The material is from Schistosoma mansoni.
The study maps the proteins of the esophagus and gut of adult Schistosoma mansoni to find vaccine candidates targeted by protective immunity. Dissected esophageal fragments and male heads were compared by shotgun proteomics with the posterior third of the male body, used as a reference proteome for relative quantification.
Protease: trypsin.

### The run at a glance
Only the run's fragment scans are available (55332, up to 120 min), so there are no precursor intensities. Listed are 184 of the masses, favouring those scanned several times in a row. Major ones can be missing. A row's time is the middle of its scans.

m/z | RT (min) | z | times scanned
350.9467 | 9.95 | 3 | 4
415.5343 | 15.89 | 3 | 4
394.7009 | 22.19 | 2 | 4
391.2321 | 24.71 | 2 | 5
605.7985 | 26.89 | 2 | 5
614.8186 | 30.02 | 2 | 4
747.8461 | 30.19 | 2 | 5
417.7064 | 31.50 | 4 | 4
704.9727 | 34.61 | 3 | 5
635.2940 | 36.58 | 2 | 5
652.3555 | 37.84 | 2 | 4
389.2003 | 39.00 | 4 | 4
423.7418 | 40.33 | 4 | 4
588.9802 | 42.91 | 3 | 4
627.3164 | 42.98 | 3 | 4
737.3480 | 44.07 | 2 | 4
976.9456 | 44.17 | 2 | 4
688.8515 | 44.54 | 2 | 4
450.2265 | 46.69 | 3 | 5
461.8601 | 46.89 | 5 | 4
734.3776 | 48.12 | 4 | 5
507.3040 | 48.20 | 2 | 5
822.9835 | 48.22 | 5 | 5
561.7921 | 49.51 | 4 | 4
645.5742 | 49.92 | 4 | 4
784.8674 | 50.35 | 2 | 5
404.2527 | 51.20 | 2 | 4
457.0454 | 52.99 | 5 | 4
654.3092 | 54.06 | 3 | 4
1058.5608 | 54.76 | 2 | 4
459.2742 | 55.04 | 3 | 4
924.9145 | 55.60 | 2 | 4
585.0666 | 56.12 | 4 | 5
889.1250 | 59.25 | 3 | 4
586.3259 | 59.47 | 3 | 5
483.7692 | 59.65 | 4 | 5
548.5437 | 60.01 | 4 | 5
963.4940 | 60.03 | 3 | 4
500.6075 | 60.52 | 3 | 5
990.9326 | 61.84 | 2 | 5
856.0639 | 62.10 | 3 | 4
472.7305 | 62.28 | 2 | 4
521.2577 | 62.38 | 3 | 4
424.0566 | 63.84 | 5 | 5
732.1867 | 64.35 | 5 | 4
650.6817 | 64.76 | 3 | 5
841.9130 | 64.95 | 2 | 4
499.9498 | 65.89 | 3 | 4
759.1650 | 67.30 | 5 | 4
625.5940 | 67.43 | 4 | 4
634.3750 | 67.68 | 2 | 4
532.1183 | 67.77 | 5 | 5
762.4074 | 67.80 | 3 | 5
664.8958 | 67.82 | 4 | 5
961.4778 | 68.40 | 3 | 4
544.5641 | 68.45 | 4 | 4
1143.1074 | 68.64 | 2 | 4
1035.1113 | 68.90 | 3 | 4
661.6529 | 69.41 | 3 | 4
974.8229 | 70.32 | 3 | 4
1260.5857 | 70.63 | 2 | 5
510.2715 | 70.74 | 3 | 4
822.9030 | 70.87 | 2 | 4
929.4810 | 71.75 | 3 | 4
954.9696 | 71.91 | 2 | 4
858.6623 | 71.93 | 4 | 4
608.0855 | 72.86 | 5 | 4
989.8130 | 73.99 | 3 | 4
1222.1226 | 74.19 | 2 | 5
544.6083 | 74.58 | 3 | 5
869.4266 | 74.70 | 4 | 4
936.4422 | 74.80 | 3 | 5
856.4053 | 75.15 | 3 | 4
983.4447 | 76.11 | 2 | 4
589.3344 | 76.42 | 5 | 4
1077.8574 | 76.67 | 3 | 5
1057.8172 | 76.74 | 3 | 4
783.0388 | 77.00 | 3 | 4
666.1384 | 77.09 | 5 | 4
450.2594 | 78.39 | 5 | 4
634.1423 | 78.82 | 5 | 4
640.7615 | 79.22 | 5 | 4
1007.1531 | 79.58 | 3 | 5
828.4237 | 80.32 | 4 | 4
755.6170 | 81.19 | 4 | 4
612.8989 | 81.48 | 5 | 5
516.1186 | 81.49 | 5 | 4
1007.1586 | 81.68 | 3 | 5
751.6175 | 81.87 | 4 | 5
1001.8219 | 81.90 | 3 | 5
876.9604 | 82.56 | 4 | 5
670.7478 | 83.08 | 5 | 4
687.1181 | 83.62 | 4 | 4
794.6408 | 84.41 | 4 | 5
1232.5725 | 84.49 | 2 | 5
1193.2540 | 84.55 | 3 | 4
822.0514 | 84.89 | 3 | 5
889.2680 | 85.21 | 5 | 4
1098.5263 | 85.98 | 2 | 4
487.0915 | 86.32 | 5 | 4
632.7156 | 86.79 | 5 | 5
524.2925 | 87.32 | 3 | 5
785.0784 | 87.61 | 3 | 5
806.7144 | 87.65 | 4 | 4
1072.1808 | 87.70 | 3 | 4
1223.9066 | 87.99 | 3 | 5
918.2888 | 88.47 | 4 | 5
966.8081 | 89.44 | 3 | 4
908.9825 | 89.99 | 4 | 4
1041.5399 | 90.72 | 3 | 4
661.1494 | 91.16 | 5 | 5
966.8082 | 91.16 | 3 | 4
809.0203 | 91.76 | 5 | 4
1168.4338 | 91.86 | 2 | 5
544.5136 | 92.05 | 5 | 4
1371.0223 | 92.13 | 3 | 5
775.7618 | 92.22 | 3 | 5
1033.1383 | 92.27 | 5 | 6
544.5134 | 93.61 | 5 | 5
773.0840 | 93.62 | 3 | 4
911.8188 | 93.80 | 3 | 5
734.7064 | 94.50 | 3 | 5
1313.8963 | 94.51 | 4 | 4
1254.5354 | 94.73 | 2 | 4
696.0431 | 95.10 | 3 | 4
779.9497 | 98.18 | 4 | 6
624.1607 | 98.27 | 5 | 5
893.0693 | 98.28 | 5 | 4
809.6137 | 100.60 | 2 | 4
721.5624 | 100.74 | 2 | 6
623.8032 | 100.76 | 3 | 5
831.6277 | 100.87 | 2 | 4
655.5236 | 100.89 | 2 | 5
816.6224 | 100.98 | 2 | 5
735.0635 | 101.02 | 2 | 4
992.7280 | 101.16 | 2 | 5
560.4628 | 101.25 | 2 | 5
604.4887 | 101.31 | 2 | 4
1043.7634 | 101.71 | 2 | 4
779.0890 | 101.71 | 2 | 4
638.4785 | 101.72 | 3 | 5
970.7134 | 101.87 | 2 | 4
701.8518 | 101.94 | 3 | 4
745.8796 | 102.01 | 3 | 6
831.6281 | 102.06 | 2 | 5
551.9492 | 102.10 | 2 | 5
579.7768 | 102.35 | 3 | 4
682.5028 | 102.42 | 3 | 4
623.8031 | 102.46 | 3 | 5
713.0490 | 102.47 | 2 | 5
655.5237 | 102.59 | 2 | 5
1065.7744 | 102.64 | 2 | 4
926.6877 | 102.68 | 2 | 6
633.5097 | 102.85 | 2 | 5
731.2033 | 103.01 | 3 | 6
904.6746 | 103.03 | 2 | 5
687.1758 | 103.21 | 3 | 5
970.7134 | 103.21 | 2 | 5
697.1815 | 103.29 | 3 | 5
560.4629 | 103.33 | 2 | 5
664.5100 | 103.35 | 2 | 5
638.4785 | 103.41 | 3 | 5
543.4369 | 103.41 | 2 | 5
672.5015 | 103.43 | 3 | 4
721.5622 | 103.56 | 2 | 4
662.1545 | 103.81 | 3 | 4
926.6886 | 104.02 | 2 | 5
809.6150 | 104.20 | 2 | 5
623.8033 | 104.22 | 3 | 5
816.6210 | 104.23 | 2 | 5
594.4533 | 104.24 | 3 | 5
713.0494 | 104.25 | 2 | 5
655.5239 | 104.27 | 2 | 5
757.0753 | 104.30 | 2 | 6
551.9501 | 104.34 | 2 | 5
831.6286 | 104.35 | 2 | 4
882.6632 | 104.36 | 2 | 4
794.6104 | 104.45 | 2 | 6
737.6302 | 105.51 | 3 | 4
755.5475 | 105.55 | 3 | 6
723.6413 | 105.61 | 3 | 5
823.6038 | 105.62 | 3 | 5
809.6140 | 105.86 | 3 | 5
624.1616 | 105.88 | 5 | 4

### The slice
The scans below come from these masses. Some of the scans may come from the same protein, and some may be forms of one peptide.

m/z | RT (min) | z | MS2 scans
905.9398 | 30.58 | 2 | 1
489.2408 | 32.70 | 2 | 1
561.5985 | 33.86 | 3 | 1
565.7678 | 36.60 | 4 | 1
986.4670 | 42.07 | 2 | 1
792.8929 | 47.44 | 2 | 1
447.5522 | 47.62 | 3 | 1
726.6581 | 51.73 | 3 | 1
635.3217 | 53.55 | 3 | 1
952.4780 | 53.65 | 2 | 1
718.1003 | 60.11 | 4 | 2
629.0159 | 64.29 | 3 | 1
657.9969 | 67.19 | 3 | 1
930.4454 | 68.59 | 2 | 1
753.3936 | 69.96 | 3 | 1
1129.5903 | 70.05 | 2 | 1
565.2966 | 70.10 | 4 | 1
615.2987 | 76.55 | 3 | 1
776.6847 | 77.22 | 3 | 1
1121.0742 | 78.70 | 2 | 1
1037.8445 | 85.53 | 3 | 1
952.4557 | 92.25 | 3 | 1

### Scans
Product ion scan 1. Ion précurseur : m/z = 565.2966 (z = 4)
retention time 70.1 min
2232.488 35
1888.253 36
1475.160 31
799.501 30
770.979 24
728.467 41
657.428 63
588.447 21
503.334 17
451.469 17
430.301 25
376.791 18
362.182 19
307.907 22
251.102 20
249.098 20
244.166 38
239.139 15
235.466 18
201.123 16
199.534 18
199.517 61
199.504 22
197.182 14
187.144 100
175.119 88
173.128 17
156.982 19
Likeliest peptide: QHLLSSEDYGDTLAAVQGLLK
Conf.: 90%
Protein: Spectrin alpha chain (A0A5K4F8H0)
Matched peaks: 187.144 y3++ | 430.301 y4 | 657.428 y6 | 728.467 y7 | 799.501 y8 | 249.098 b2-NH3 | 362.182 b3-NH3

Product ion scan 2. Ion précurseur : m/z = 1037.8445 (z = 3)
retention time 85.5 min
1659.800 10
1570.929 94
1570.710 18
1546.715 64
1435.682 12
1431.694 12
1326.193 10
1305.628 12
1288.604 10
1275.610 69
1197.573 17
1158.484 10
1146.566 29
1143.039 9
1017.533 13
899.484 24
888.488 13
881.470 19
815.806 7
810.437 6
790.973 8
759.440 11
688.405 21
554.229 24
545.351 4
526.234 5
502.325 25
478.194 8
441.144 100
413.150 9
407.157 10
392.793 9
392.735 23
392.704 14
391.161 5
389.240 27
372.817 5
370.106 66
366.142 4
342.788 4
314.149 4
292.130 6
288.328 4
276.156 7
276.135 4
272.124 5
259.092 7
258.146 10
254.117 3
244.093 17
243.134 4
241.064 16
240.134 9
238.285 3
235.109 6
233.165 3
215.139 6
Likeliest peptide: QKLEESLAYQDFIDGVEEEEAWILEK
Conf.: 99%
Protein: Spectrin alpha chain (A0A5K4F8H0)
Matched peaks: 276.156 y2 | 389.240 y3 | 502.325 y4 | 688.405 y5 | 759.440 y6 | 888.488 y7 | 1017.533 y8 | 1146.566 y9 | 1275.610 y10 | 1431.694 y12 | 1546.715 y13 | 1659.800 y14 | 899.484 b8 | 1305.628 b11 | 258.146 y2-H2O | 240.134 b2-NH3 | 810.437 b7-H2O | 881.470 b8-H2O | 1288.604 b11-NH3 | 1435.682 b12-NH3 | 215.139 int(LE-CO) | 235.109 int(AY) | 243.134 int(LE) | 244.093 int(QD) | 259.092 int(EE) | 272.124 int(DGV) | 292.130 int(YQ) | 391.161 int(QDF) | 407.157 int(YQD) | 478.194 int(AYQD) | 554.229 int(YQDF)

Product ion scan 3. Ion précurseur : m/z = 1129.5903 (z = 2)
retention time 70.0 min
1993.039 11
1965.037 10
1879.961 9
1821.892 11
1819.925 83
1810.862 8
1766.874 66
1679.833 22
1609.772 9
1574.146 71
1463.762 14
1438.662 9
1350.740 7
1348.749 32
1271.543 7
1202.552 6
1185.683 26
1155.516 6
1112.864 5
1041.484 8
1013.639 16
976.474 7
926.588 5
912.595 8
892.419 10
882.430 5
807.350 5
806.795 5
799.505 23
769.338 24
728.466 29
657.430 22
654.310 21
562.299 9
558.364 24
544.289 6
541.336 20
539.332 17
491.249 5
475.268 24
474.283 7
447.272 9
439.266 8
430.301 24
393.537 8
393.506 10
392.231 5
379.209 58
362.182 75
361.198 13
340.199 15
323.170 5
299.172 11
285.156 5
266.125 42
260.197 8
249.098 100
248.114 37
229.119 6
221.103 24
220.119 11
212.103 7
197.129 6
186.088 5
The same neutral mass as scan 1, in a different charge state and at about the same time. The peaks in common include that scan's y4, y6, y7 and y8.
Likeliest peptide: QHLLSSEDYGDTLAAVQGLLK
Conf.: 99%
Protein: Spectrin alpha chain (A0A5K4F8H0)
Matched peaks: 260.197 y2 | 430.301 y4 | 558.364 y5 | 657.430 y6 | 728.466 y7 | 799.505 y8 | 912.595 y9 | 1013.639 y10 | 1185.683 y12 | 1348.749 y13 | 1463.762 y14 | 1679.833 y16 | 1766.874 y17 | 1879.961 y18 | 1993.039 y19 | 266.125 b2 | 379.209 b3 | 541.336 y5-NH3 | 248.114 b2-H2O | 249.098 b2-NH3 | 361.198 b3-H2O | 362.182 b3-NH3 | 474.283 b4-H2O | 475.268 b4-NH3 | 562.299 b5-NH3 | 892.419 b8-H2O | 1810.862 b17-H2O | 186.088 int(QG) | 285.156 int(VQG) | 299.172 int(AVQ)

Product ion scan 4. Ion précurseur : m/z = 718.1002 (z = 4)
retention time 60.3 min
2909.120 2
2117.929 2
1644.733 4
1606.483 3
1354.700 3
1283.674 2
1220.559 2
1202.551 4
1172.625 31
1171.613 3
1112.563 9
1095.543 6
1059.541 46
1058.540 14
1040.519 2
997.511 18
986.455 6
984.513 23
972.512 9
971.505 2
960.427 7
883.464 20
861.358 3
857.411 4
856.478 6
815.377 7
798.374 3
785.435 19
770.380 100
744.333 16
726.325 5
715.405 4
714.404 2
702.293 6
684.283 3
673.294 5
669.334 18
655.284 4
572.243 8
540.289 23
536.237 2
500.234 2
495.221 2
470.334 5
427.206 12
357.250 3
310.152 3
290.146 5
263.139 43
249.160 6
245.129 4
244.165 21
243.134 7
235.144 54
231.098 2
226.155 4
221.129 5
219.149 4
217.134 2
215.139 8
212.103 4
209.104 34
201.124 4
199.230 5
Likeliest peptide: HATFDTALESFHTEGIQTITELHDR
Conf.: 99%
Protein: Spectrin alpha chain (A0A5K4F8H0)
Matched peaks: 290.146 y2 | 427.206 y3 | 540.289 y4 | 669.334 y5 | 770.380 y6 | 883.464 y7 | 984.513 y8 | 1112.563 y9 | 209.104 b2 | 310.152 b3 | 572.243 b5 | 673.294 b6 | 744.333 b7 | 857.411 b8 | 986.455 b9 | 1220.559 b11 | 1644.733 b15 | 1095.543 y9-NH3 | 655.284 b6-H2O | 726.325 b7-H2O | 1202.551 b11-H2O | 215.139 int(TI) | 231.098 int(TE) | 243.134 int(LE) | 495.221 int(ELHD)

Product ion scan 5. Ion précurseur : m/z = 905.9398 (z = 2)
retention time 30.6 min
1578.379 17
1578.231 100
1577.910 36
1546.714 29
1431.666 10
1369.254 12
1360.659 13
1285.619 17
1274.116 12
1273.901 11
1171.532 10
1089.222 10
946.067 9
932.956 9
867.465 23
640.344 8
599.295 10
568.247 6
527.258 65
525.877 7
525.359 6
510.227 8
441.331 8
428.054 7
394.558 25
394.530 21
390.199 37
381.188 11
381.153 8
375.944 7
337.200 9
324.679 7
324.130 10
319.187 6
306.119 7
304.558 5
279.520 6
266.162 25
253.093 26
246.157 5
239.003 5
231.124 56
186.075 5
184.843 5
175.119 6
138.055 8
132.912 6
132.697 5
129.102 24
Likeliest peptide: KHDAFETDLNIHNEK
Conf.: 99%
Protein: Spectrin alpha chain (A0A5K4F8H0)
Matched peaks: 390.199 y3 | 527.258 y4 | 640.344 y5 | 867.465 y7 | 266.162 b2 | 381.188 b3 | 599.295 b5 | 1171.532 b10 | 129.102 y1-H2O | 510.227 y4-NH3 | 324.130 int(HDA) | 381.153 int(HNE)

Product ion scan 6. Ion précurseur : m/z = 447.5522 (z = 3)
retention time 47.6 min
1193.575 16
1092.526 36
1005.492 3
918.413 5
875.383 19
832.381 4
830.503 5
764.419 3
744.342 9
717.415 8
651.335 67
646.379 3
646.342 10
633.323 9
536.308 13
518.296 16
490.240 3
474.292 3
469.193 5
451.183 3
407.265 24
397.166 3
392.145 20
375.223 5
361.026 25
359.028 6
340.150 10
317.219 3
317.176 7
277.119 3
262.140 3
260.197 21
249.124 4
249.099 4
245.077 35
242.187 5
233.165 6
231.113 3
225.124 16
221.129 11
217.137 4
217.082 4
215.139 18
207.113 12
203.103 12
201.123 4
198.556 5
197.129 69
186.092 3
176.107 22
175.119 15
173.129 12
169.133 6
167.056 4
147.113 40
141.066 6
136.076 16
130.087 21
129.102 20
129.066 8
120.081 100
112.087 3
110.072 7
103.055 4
Likeliest peptide: FTSLMDRWER
Conf.: 99%
Protein: Spectrin alpha chain (A0A5K4F8H0)
Matched peaks: 175.119 y1 | 490.240 y3 | 646.342 y4 | 1005.492 y7 | 1092.526 y8 | 1193.575 y9 | 249.124 b2 | 744.342 y5-NH3 | 875.383 y6-NH3 | 231.113 b2-H2O | 221.129 a2 | 112.087 imm R-NH3 | 120.081 imm F

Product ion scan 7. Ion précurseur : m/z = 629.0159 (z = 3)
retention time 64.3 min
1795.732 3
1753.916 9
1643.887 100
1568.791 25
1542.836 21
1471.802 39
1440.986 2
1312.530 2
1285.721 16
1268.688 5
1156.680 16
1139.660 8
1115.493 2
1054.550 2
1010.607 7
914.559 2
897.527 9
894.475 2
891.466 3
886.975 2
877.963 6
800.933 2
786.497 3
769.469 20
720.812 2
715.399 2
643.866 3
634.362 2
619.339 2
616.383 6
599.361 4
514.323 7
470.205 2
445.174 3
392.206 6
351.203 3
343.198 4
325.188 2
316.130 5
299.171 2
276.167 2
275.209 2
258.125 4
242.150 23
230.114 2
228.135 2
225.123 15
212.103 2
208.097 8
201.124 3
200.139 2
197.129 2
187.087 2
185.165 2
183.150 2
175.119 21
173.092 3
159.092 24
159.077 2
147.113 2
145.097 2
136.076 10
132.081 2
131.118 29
Likeliest peptide: LQTAWEELQGLTALRR
Conf.: 99%
Protein: Spectrin alpha chain (A0A5K4F8H0)
Matched peaks: 175.119 y1 | 616.383 y5 | 786.497 y7 | 914.559 y8 | 514.323 y9++ | 1156.680 y10 | 1285.721 y11 | 1471.802 y12 | 1542.836 y13 | 1643.887 y14 | 242.150 b2 | 343.198 b3 | 599.361 y5-NH3 | 769.469 y7-NH3 | 897.527 y8-NH3 | 1010.607 y9-NH3 | 1139.660 y10-NH3 | 1268.688 y11-NH3 | 634.362 y11-H2O++ | 877.963 y15-NH3++ | 225.123 b2-NH3 | 325.188 b3-H2O | 145.097 int(TA-CO) | 173.092 int(TA) | 212.103 int(QT-H2O) | 230.114 int(QT) | 258.125 int(AW) | 299.171 int(LQG) | 316.130 int(WE) | 445.174 int(WEE) | 159.092 imm W

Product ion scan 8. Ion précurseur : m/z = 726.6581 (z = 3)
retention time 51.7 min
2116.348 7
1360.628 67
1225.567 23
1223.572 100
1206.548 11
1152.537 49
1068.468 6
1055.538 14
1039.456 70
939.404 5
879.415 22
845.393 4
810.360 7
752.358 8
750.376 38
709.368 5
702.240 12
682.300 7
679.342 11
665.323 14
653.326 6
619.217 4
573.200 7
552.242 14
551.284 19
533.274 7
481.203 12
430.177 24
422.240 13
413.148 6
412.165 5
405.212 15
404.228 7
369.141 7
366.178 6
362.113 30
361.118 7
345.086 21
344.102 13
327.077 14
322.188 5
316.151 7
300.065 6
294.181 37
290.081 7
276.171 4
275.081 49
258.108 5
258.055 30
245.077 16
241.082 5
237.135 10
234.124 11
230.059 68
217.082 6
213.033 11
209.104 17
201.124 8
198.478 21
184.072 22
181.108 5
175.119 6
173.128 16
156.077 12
Likeliest peptide: C[Carbamidomethyl]NSLDEVHALC[Carbamidomethyl]EAQEQFK
Conf.: 99%
Protein: Spectrin alpha chain (A0A5K4F8H0)
Matched peaks: 294.181 y2 | 422.240 y3 | 551.284 y4 | 679.342 y5 | 750.376 y6 | 879.415 y7 | 1039.456 y8 | 1152.537 y9 | 1223.572 y10 | 1360.628 y11 | 275.081 b2 | 362.113 b3 | 276.171 y2-H2O | 404.228 y3-H2O | 405.212 y3-NH3 | 533.274 y4-H2O | 1206.548 y10-NH3 | 258.055 b2-NH3 | 344.102 b3-H2O | 345.086 b3-NH3 | 573.200 b5-NH3 | 702.240 b6-NH3 | 173.128 int(SL-CO) | 181.108 int(HA-CO) | 201.124 int(SL) | 209.104 int(HA) | 217.082 int(DE-CO) | 237.135 int(VH) | 245.077 int(DE) | 258.108 int(QE) | 290.081 int(C[Carbamidomethyl]E) | 316.151 int(SLD) | 322.188 int(HAL) | 361.118 int(C[Carbamidomethyl]EA) | 366.178 int(EVH) | 481.203 int(DEVH)

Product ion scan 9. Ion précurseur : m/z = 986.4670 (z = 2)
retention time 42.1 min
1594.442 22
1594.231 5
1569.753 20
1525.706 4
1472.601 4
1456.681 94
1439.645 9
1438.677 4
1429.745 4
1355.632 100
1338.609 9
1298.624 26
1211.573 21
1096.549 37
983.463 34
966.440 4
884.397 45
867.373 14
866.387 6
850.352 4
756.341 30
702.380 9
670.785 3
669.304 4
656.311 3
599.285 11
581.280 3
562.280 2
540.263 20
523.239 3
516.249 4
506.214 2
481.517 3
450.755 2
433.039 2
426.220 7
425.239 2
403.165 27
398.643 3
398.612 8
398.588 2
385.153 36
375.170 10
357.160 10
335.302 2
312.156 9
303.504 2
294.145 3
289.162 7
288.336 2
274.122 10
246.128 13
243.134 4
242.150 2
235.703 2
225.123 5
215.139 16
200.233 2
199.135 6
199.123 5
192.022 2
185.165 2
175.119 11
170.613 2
Likeliest peptide: ELC[Carbamidomethyl]LTGSDLVQSENHNR
Conf.: 99%
Protein: Spectrin alpha chain (A0A5K4F8H0)
Matched peaks: 175.119 y1 | 289.162 y2 | 426.220 y3 | 540.263 y4 | 669.304 y5 | 756.341 y6 | 884.397 y7 | 983.463 y8 | 1096.549 y9 | 1211.573 y10 | 1355.632 y12 | 1456.681 y13 | 1569.753 y14 | 243.134 b2 | 403.165 b3 | 516.249 b4 | 523.239 y4-NH3 | 866.387 y7-H2O | 867.373 y7-NH3 | 966.440 y8-NH3 | 1338.609 y12-NH3 | 1438.677 y13-H2O | 1439.645 y13-NH3 | 225.123 b2-H2O | 385.153 b3-H2O | 599.285 b5-H2O | 656.311 b6-H2O | 215.139 a2 | 375.170 a3 | 246.128 int(LC[Carbamidomethyl]-CO) | 274.122 int(LC[Carbamidomethyl])

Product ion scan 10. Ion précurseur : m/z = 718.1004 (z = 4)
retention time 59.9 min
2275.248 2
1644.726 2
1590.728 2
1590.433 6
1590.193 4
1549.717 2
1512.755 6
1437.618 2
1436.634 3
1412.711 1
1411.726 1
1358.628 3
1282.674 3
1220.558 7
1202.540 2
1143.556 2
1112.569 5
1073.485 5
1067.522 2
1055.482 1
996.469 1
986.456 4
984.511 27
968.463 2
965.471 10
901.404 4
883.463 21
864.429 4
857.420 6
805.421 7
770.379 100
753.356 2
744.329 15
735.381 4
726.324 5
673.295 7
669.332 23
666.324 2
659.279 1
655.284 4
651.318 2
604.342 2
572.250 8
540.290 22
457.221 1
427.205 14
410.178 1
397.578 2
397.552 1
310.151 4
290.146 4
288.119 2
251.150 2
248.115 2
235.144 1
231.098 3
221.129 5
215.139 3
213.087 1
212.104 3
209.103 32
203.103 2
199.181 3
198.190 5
Same precursor as scan 4 and at about the same time. The peaks in common include scan 4's y2, y3, y4, y5, y6, y7, y8 and y9.
Likeliest peptide: HATFDTALESFHTEGIQTITELHDR
Conf.: 99%
Protein: Spectrin alpha chain (A0A5K4F8H0)
Matched peaks: 290.146 y2 | 427.205 y3 | 540.290 y4 | 669.332 y5 | 770.379 y6 | 883.463 y7 | 984.511 y8 | 1112.569 y9 | 1282.674 y11 | 1411.726 y12 | 1512.755 y13 | 209.103 b2 | 310.151 b3 | 457.221 b4 | 572.250 b5 | 673.295 b6 | 744.329 b7 | 857.420 b8 | 986.456 b9 | 1073.485 b10 | 1220.558 b11 | 1644.726 b15 | 410.178 y3-NH3 | 651.318 y5-H2O | 753.356 y6-NH3 | 655.284 b6-H2O | 726.324 b7-H2O | 1055.482 b10-H2O | 1202.540 b11-H2O | 203.103 int(TE-CO) | 213.087 int(TE-H2O) | 215.139 int(TI) | 231.098 int(TE) | 251.150 int(LH) | 288.119 int(DTA)

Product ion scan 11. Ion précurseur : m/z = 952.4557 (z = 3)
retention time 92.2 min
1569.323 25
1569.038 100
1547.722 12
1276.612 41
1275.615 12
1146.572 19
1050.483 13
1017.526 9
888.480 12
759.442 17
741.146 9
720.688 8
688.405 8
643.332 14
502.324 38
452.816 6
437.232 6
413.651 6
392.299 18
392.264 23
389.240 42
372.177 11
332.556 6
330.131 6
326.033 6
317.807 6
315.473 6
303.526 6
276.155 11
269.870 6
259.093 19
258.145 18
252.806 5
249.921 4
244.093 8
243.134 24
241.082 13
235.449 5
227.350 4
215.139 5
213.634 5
Compared with scan 2, this peptide measures about 256.17 Da lighter. The peaks in common include scan 2's y3, y4, y5, y6, y7, y8, y9 and y10. Shifted by that mass: scan 2's b8 to 643.332 (b6 here).
Likeliest peptide: LEESLAYQDFIDGVEEEEAWILEK
Conf.: 99%
Protein: Spectrin alpha chain (A0A5K4F8H0)
Matched peaks: 276.155 y2 | 389.240 y3 | 502.324 y4 | 688.405 y5 | 759.442 y6 | 888.480 y7 | 1017.526 y8 | 1146.572 y9 | 1275.615 y10 | 243.134 b2 | 372.177 b3 | 643.332 b6 | 258.145 y2-H2O | 215.139 a2 | 330.131 int(EEA)

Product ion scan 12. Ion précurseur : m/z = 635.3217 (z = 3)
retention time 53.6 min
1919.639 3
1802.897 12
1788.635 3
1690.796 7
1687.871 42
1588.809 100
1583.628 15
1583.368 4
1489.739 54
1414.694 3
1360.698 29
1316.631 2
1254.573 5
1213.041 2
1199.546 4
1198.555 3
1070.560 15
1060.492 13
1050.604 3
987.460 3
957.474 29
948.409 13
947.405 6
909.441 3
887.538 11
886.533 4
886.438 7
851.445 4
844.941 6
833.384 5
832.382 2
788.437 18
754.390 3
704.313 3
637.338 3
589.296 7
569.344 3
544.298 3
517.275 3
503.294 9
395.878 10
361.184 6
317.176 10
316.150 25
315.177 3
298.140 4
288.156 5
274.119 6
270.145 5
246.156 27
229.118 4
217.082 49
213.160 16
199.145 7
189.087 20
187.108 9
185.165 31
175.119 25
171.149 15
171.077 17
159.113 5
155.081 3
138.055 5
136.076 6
Likeliest peptide: TDVVESWIADRETQVR
Conf.: 99%
Protein: Spectrin alpha chain (A0A5K4F8H0)
Matched peaks: 175.119 y1 | 503.294 y4 | 788.437 y6 | 544.298 y9++ | 637.338 y10++ | 1360.698 y11 | 1489.739 y12 | 1588.809 y13 | 1687.871 y14 | 1802.897 y15 | 217.082 b2 | 316.150 b3 | 886.438 y7-NH3 | 957.474 y8-NH3 | 1070.560 y9-NH3 | 298.140 b3-H2O | 189.087 a2 | 288.156 a3 | 171.149 int(VV-CO) | 199.145 int(VV) | 229.118 int(VE) | 274.119 int(SW)

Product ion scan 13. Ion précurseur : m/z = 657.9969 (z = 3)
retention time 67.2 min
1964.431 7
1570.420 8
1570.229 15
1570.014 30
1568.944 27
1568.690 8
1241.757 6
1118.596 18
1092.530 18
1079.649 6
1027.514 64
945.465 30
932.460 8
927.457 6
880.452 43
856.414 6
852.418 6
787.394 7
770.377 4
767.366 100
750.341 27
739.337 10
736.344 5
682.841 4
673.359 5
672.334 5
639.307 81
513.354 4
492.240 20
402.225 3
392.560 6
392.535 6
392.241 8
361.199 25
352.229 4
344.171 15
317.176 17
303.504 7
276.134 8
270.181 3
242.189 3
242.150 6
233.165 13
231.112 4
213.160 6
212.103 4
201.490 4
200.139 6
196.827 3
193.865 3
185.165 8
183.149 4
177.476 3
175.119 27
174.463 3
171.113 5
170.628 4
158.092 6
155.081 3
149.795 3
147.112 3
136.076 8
Likeliest peptide: KTNLTDNSAFLQFMWR
Conf.: 99%
Protein: Spectrin alpha chain (A0A5K4F8H0)
Matched peaks: 175.119 y1 | 361.199 y2 | 492.240 y3 | 639.307 y4 | 767.366 y5 | 880.452 y6 | 1027.514 y7 | 673.359 b6 | 787.394 b7 | 945.465 b9 | 1092.530 b10 | 158.092 y1-NH3 | 344.171 y2-NH3 | 750.341 y5-NH3 | 856.414 b8-H2O | 927.457 b9-H2O | 242.150 int(LQ) | 276.134 int(QF)

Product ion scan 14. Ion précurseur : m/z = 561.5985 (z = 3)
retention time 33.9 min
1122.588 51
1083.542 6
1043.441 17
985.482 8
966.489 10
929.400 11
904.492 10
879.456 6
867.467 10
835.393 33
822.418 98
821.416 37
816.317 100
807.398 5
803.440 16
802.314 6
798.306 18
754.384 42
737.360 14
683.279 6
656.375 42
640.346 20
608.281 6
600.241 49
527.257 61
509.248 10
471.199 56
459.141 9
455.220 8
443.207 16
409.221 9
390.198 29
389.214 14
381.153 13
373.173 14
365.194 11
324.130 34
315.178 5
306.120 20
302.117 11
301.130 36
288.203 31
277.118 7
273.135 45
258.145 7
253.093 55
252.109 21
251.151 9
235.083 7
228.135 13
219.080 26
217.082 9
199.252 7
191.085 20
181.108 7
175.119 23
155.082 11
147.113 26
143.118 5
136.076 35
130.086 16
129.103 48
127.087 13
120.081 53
Compared with scan 5, the neutral mass is about 128.09 Da lighter. Shared peaks include scan 5's y3, y4, y5 and y7. Shifted by that mass: scan 5's b3 to 253.093 (b2 here), b5 to 471.199 (b4 here), b10 to 1043.441 (b9 here).
Likeliest peptide: HDAFETDLNIHNEK
Conf.: 99%
Protein: Spectrin alpha chain (A0A5K4F8H0)
Matched peaks: 147.113 y1 | 390.198 y3 | 527.257 y4 | 640.346 y5 | 754.384 y6 | 867.467 y7 | 1083.542 y9 | 253.093 b2 | 324.130 b3 | 471.199 b4 | 600.241 b5 | 816.317 b7 | 929.400 b8 | 1043.441 b9 | 129.103 y1-H2O | 130.086 y1-NH3 | 258.145 y2-H2O | 373.173 y3-NH3 | 509.248 y4-H2O | 737.360 y6-NH3 | 235.083 b2-H2O | 306.120 b3-H2O | 683.279 b6-H2O | 798.306 b7-H2O | 443.207 a4 | 217.082 int(TD) | 228.135 int(LN) | 251.151 int(IH) | 252.109 int(HN) | 277.118 int(FE) | 365.194 int(NIH) | 381.153 int(HNE) | 120.081 imm F

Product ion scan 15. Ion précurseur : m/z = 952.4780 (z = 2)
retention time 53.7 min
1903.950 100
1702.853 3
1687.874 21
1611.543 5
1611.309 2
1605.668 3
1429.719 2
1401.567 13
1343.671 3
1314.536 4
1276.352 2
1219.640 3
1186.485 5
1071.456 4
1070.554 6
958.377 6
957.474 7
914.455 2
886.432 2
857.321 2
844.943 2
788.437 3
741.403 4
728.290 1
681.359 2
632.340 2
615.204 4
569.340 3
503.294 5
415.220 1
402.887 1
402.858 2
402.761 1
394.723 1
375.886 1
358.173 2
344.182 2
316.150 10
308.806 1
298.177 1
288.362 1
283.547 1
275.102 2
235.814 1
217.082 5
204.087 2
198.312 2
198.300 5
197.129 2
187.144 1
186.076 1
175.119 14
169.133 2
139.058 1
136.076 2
The same neutral mass as scan 12, at another charge and at about the same time. Recurring here: that scan's b2, b3, y1, y4, y6 and y14.
Likeliest peptide: TDVVESWIADRETQVR
Conf.: 90%
Protein: Spectrin alpha chain (A0A5K4F8H0)
Matched peaks: 175.119 y1 | 503.294 y4 | 632.340 y5 | 788.437 y6 | 1687.874 y14 | 217.082 b2 | 316.150 b3 | 415.220 b4 | 886.432 y7-NH3 | 957.474 y8-NH3 | 1070.554 y9-NH3 | 1343.671 y11-NH3 | 1903.950 p

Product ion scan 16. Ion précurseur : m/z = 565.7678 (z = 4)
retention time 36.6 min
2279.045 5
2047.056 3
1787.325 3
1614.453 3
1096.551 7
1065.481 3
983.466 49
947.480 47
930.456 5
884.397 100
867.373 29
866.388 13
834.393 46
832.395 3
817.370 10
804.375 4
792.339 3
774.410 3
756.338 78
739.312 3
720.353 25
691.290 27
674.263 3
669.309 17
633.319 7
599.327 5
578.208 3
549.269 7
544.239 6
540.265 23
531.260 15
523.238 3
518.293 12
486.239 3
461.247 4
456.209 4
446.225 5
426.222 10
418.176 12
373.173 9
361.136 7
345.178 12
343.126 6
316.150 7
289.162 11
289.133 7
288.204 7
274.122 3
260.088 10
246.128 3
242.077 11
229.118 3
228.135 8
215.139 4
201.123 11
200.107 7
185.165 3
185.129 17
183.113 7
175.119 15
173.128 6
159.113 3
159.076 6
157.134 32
Relative to scan 9, the neutral mass is about 288.12 Da heavier. Shared peaks include that scan's y2, y3, y4, y5, y6, y7, y8 and y9. Moved by the same mass: that scan's b2 to 531.260 (b4 here), b3 to 691.290 (b5 here), b4 to 804.375 (b6 here).
Likeliest peptide: C[Carbamidomethyl]KELC[Carbamidomethyl]LTGSDLVQSENHNR
Conf.: 99%
Protein: Spectrin alpha chain (A0A5K4F8H0)
Matched peaks: 175.119 y1 | 289.162 y2 | 426.222 y3 | 540.265 y4 | 669.309 y5 | 756.338 y6 | 884.397 y7 | 983.466 y8 | 1096.551 y9 | 289.133 b2 | 418.176 b3 | 531.260 b4 | 691.290 b5 | 804.375 b6 | 523.238 y4-NH3 | 739.312 y6-NH3 | 866.388 y7-H2O | 867.373 y7-NH3 | 674.263 b5-NH3 | 159.076 int(TG) | 201.123 int(DL-CO) | 215.139 int(LT) | 228.135 int(VQ) | 229.118 int(DL) | 242.077 int(GSD-H2O) | 246.128 int(LC[Carbamidomethyl]-CO) | 260.088 int(GSD) | 274.122 int(LC[Carbamidomethyl]) | 316.150 int(SDL) | 361.136 int(TGSD) | 373.173 int(GSDL)

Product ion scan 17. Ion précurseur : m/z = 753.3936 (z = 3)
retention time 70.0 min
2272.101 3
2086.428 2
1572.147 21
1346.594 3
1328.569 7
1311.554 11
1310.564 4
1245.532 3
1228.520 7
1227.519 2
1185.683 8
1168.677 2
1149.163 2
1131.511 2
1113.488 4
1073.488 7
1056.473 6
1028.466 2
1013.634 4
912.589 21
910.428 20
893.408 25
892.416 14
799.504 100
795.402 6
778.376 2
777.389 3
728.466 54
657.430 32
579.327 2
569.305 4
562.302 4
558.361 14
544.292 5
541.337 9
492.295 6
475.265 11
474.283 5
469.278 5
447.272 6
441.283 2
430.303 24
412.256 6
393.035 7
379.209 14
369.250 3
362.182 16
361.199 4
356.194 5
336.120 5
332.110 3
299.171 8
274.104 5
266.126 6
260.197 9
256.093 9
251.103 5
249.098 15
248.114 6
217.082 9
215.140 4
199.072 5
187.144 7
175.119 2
The same neutral mass as scan 1, at another charge and at about the same time. Shared peaks include that scan's y3++, y4, y6, y7 and y8.
Likeliest peptide: QHLLSSEDYGDTLAAVQGLLK
Conf.: 99%
Protein: Spectrin alpha chain (A0A5K4F8H0)
Matched peaks: 260.197 y2 | 187.144 y3++ | 430.303 y4 | 558.361 y5 | 657.430 y6 | 728.466 y7 | 799.504 y8 | 912.589 y9 | 1013.634 y10 | 1185.683 y12 | 266.126 b2 | 379.209 b3 | 492.295 b4 | 579.327 b5 | 795.402 b7 | 910.428 b8 | 1073.488 b9 | 1245.532 b11 | 1346.594 b12 | 541.337 y5-NH3 | 248.114 b2-H2O | 249.098 b2-NH3 | 361.199 b3-H2O | 362.182 b3-NH3 | 474.283 b4-H2O | 475.265 b4-NH3 | 562.302 b5-NH3 | 777.389 b7-H2O | 778.376 b7-NH3 | 892.416 b8-H2O | 893.408 b8-NH3 | 1056.473 b9-NH3 | 1113.488 b10-NH3 | 1227.519 b11-H2O | 1228.520 b11-NH3 | 1328.569 b12-H2O | 199.072 int(SE-H2O) | 215.140 int(TL) | 217.082 int(SE) | 256.093 int(GDT-H2O) | 274.104 int(GDT) | 299.171 int(AVQ) | 332.110 int(SED) | 336.120 int(DYG) | 356.194 int(AVQG) | 412.256 int(QGLL)

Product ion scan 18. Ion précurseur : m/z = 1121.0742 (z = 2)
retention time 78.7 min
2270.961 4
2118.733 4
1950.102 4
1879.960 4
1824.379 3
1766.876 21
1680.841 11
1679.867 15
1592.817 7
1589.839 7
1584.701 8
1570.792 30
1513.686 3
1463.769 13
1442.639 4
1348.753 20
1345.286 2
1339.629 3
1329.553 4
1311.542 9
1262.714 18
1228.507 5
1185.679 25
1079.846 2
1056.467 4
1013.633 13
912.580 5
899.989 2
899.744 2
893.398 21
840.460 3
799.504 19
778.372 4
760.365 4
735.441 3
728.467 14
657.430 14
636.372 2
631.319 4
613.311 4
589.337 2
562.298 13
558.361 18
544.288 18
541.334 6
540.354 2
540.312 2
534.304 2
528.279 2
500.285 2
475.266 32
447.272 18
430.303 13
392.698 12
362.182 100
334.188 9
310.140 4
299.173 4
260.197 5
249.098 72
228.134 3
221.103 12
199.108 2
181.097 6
Compared with scan 1, this peptide measures about 17.02 Da lighter. Shared peaks include that scan's y4, y6, y7 and y8.
Likeliest peptide: [Gln->pyro-Glu]-QHLLSSEDYGDTLAAVQGLLK
Conf.: 99%
Protein: Spectrin alpha chain (A0A5K4F8H0)
Matched peaks: 260.197 y2 | 430.303 y4 | 558.361 y5 | 657.430 y6 | 728.467 y7 | 799.504 y8 | 912.580 y9 | 1013.633 y10 | 1185.679 y12 | 1348.753 y13 | 1463.769 y14 | 1592.817 y15 | 1679.867 y16 | 1766.876 y17 | 1879.960 y18 | 249.098 b2 | 362.182 b3 | 475.266 b4 | 562.298 b5 | 778.372 b7 | 893.398 b8 | 1056.467 b9 | 1228.507 b11 | 1329.553 b12 | 1442.639 b13 | 1513.686 b14 | 1584.701 b15 | 541.334 y5-NH3 | 544.288 b5-H2O | 631.319 b6-H2O | 760.365 b7-H2O | 1311.542 b12-H2O | 221.103 a2 | 334.188 a3 | 447.272 a4 | 534.304 a5 | 228.134 int(VQ) | 299.173 int(AVQ)

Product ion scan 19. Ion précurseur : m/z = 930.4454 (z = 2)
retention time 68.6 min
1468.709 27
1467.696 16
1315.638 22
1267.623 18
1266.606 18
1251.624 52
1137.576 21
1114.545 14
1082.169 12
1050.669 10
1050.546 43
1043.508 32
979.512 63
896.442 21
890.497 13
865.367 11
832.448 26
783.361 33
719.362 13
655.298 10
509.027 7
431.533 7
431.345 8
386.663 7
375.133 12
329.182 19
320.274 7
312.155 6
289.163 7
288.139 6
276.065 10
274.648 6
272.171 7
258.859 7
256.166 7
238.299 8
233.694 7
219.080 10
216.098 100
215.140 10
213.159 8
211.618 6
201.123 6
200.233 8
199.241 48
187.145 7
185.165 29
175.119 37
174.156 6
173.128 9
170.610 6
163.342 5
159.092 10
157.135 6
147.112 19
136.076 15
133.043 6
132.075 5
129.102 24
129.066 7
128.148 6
Likeliest peptide: TNLTDNSAFLQFM[Oxidation]WR
Conf.: 99%
Protein: Spectrin alpha chain (A0A5K4F8H0)
Matched peaks: 175.119 y1 | 655.298 y4 | 783.361 y5 | 896.442 y6 | 1043.508 y7 | 1114.545 y8 | 1315.638 y10 | 216.098 b2 | 329.182 b3 | 719.362 y5-CH4SO | 832.448 y6-CH4SO | 979.512 y7-CH4SO | 1050.546 y8-CH4SO | 1137.576 y9-CH4SO | 1251.624 y10-CH4SO | 1467.696 y12-CH4SO | 312.155 b3-NH3 | 159.092 imm W | 1468.709 y12-CH4SO iso1

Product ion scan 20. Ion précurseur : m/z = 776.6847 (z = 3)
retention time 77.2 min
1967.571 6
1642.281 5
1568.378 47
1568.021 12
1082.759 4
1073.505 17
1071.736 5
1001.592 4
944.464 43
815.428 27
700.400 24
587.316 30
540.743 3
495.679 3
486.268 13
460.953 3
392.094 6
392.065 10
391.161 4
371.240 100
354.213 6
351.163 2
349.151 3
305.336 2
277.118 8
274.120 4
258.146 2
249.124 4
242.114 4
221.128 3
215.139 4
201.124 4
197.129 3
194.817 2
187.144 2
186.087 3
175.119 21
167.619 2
Likeliest peptide: ASTFNSWFENAEEDLTDPVR
Conf.: 90%
Protein: Spectrin alpha chain (A0A5K4F8H0)
Matched peaks: 175.119 y1 | 371.240 y3 | 486.268 y4 | 587.316 y5 | 700.400 y6 | 815.428 y7 | 944.464 y8 | 1073.505 y9 | 354.213 y3-NH3 | 242.114 b3-H2O | 186.087 int(NA) | 187.144 int(LT-CO) | 197.129 int(PV) | 215.139 int(LT) | 221.128 int(TF-CO) | 249.124 int(TF) | 274.120 int(SW) | 277.118 int(FE) | 349.151 int(FNS) | 391.161 int(FEN)

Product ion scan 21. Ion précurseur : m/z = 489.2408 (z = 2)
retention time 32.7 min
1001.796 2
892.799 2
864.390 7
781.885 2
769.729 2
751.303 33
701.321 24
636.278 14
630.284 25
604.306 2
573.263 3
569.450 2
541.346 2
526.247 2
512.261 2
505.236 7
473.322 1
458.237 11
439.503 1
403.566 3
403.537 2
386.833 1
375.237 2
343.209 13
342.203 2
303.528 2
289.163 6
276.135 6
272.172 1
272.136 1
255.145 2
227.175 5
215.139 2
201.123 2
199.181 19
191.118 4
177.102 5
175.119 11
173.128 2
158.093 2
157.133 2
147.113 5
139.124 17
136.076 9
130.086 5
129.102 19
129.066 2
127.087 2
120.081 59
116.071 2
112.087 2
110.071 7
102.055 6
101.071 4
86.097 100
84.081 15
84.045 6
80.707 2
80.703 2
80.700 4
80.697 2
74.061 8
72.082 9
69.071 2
Likeliest peptide: ILDMSENR
Conf.: 99%
Protein: Spectrin alpha chain (A0A5K4F8H0)
Matched peaks: 175.119 y1 | 289.163 y2 | 505.236 y4 | 636.278 y5 | 751.303 y6 | 864.390 y7 | 227.175 b2 | 342.203 b3 | 158.093 y1-NH3 | 272.136 y2-NH3 | 199.181 a2 | 84.045 imm E-H2O | 86.097 imm L/I | 102.055 imm E | 112.087 imm R-NH3

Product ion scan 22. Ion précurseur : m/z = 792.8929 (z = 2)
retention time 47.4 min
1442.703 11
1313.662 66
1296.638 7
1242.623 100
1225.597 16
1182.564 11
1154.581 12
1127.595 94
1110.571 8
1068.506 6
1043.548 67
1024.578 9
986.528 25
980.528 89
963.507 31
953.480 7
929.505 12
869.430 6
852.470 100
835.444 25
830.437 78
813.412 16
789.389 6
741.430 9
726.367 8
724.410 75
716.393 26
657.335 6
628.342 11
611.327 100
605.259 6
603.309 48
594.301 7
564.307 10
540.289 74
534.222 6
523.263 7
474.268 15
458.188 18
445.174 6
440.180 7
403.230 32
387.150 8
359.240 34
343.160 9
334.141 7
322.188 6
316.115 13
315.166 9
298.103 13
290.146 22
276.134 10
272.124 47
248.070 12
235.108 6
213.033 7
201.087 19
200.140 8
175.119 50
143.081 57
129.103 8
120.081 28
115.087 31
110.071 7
Likeliest peptide: AAEADFQQLAHLDR
Conf.: 99%
Protein: Spectrin alpha chain (A0A5K4F8H0)
Matched peaks: 175.119 y1 | 290.146 y2 | 403.230 y3 | 540.289 y4 | 611.327 y5 | 724.410 y6 | 852.470 y7 | 980.528 y8 | 1127.595 y9 | 564.307 y9++ | 1242.623 y10 | 1313.662 y11 | 657.335 y11++ | 1442.703 y12 | 143.081 b2 | 272.124 b3 | 343.160 b4 | 458.188 b5 | 605.259 b6 | 1182.564 b11 | 523.263 y4-NH3 | 594.301 y5-NH3 | 835.444 y7-NH3 | 963.507 y8-NH3 | 1110.571 y9-NH3 | 1225.597 y10-NH3 | 1296.638 y11-NH3 | 440.180 b5-H2O | 115.087 a2 | 315.166 a4 | 201.087 int(AE) | 276.134 int(FQ) | 298.103 int(EAD-H2O) | 316.115 int(EAD) | 322.188 int(LAH) | 334.141 int(ADF) | 387.150 int(AEAD) | 110.071 imm H | 120.081 imm F

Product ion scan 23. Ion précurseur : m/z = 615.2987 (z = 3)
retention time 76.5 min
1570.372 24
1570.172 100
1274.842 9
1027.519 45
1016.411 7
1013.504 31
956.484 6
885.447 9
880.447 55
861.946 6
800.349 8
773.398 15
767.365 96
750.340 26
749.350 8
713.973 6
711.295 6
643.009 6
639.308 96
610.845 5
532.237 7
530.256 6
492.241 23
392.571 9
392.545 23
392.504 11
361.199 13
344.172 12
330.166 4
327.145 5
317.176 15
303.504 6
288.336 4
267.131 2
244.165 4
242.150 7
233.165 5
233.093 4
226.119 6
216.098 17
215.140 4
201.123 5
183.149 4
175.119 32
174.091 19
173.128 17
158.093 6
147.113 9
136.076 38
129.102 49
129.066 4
Relative to scan 19, this peptide measures about 16.00 Da lighter. Shared peaks include that scan's b2 and y1. Moved by the same mass: that scan's y4 to 639.308, y5 to 767.365, y6 to 880.447, y7 to 1027.519.
Likeliest peptide: TNLTDNSAFLQFMWR
Conf.: 99%
Protein: Spectrin alpha chain (A0A5K4F8H0)
Matched peaks: 175.119 y1 | 361.199 y2 | 492.241 y3 | 639.308 y4 | 767.365 y5 | 880.447 y6 | 1027.519 y7 | 216.098 b2 | 158.093 y1-NH3 | 344.172 y2-NH3 | 750.340 y5-NH3 | 749.350 y12-H2O++ | 800.349 b8-NH3 | 215.140 int(LT) | 242.150 int(LQ) | 330.166 int(LTD)

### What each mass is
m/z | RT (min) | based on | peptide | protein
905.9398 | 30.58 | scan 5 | KHDAFETDLNIHNEK | Spectrin alpha chain (A0A5K4F8H0)
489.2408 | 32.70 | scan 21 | ILDMSENR | Spectrin alpha chain (A0A5K4F8H0)
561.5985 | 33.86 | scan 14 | HDAFETDLNIHNEK | Spectrin alpha chain (A0A5K4F8H0)
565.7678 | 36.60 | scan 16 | C[Carbamidomethyl]KELC[Carbamidomethyl]LTGSDLVQSENHNR | Spectrin alpha chain (A0A5K4F8H0)
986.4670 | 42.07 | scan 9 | ELC[Carbamidomethyl]LTGSDLVQSENHNR | Spectrin alpha chain (A0A5K4F8H0)
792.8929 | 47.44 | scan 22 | AAEADFQQLAHLDR | Spectrin alpha chain (A0A5K4F8H0)
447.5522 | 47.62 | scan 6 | FTSLMDRWER | Spectrin alpha chain (A0A5K4F8H0)
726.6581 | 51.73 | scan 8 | C[Carbamidomethyl]NSLDEVHALC[Carbamidomethyl]EAQEQFK | Spectrin alpha chain (A0A5K4F8H0)
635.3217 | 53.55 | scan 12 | TDVVESWIADRETQVR | Spectrin alpha chain (A0A5K4F8H0)
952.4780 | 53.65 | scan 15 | TDVVESWIADRETQVR | Spectrin alpha chain (A0A5K4F8H0)
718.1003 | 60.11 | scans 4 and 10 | HATFDTALESFHTEGIQTITELHDR | Spectrin alpha chain (A0A5K4F8H0)
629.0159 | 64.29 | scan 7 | LQTAWEELQGLTALRR | Spectrin alpha chain (A0A5K4F8H0)
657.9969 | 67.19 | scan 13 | KTNLTDNSAFLQFMWR | Spectrin alpha chain (A0A5K4F8H0)
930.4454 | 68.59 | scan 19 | TNLTDNSAFLQFM[Oxidation]WR | Spectrin alpha chain (A0A5K4F8H0)
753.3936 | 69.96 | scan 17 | QHLLSSEDYGDTLAAVQGLLK | Spectrin alpha chain (A0A5K4F8H0)
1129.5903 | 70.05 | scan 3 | QHLLSSEDYGDTLAAVQGLLK | Spectrin alpha chain (A0A5K4F8H0)
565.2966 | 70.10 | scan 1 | QHLLSSEDYGDTLAAVQGLLK | Spectrin alpha chain (A0A5K4F8H0)
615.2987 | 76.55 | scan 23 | TNLTDNSAFLQFMWR | Spectrin alpha chain (A0A5K4F8H0)
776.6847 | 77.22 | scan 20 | ASTFNSWFENAEEDLTDPVR | Spectrin alpha chain (A0A5K4F8H0)
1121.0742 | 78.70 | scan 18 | [Gln->pyro-Glu]-QHLLSSEDYGDTLAAVQGLLK | Spectrin alpha chain (A0A5K4F8H0)
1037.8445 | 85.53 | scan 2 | QKLEESLAYQDFIDGVEEEEAWILEK | Spectrin alpha chain (A0A5K4F8H0)
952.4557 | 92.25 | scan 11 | LEESLAYQDFIDGVEEEEAWILEK | Spectrin alpha chain (A0A5K4F8H0)

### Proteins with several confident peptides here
- Scans 1, 2, 3, 4, 5, 6, 7, 8, 9, 10, 11, 12, 13, 14, 15, 16, 17, 18, 19, 20, 21, 22 and 23: 17 peptides of Spectrin alpha chain (A0A5K4F8H0). These scans cover residues 1695-1702, 1795-1891, 1916-1947, 1965-1989, 2005-2014, 2047-2084 and 2089-2102 of its 2413 residues.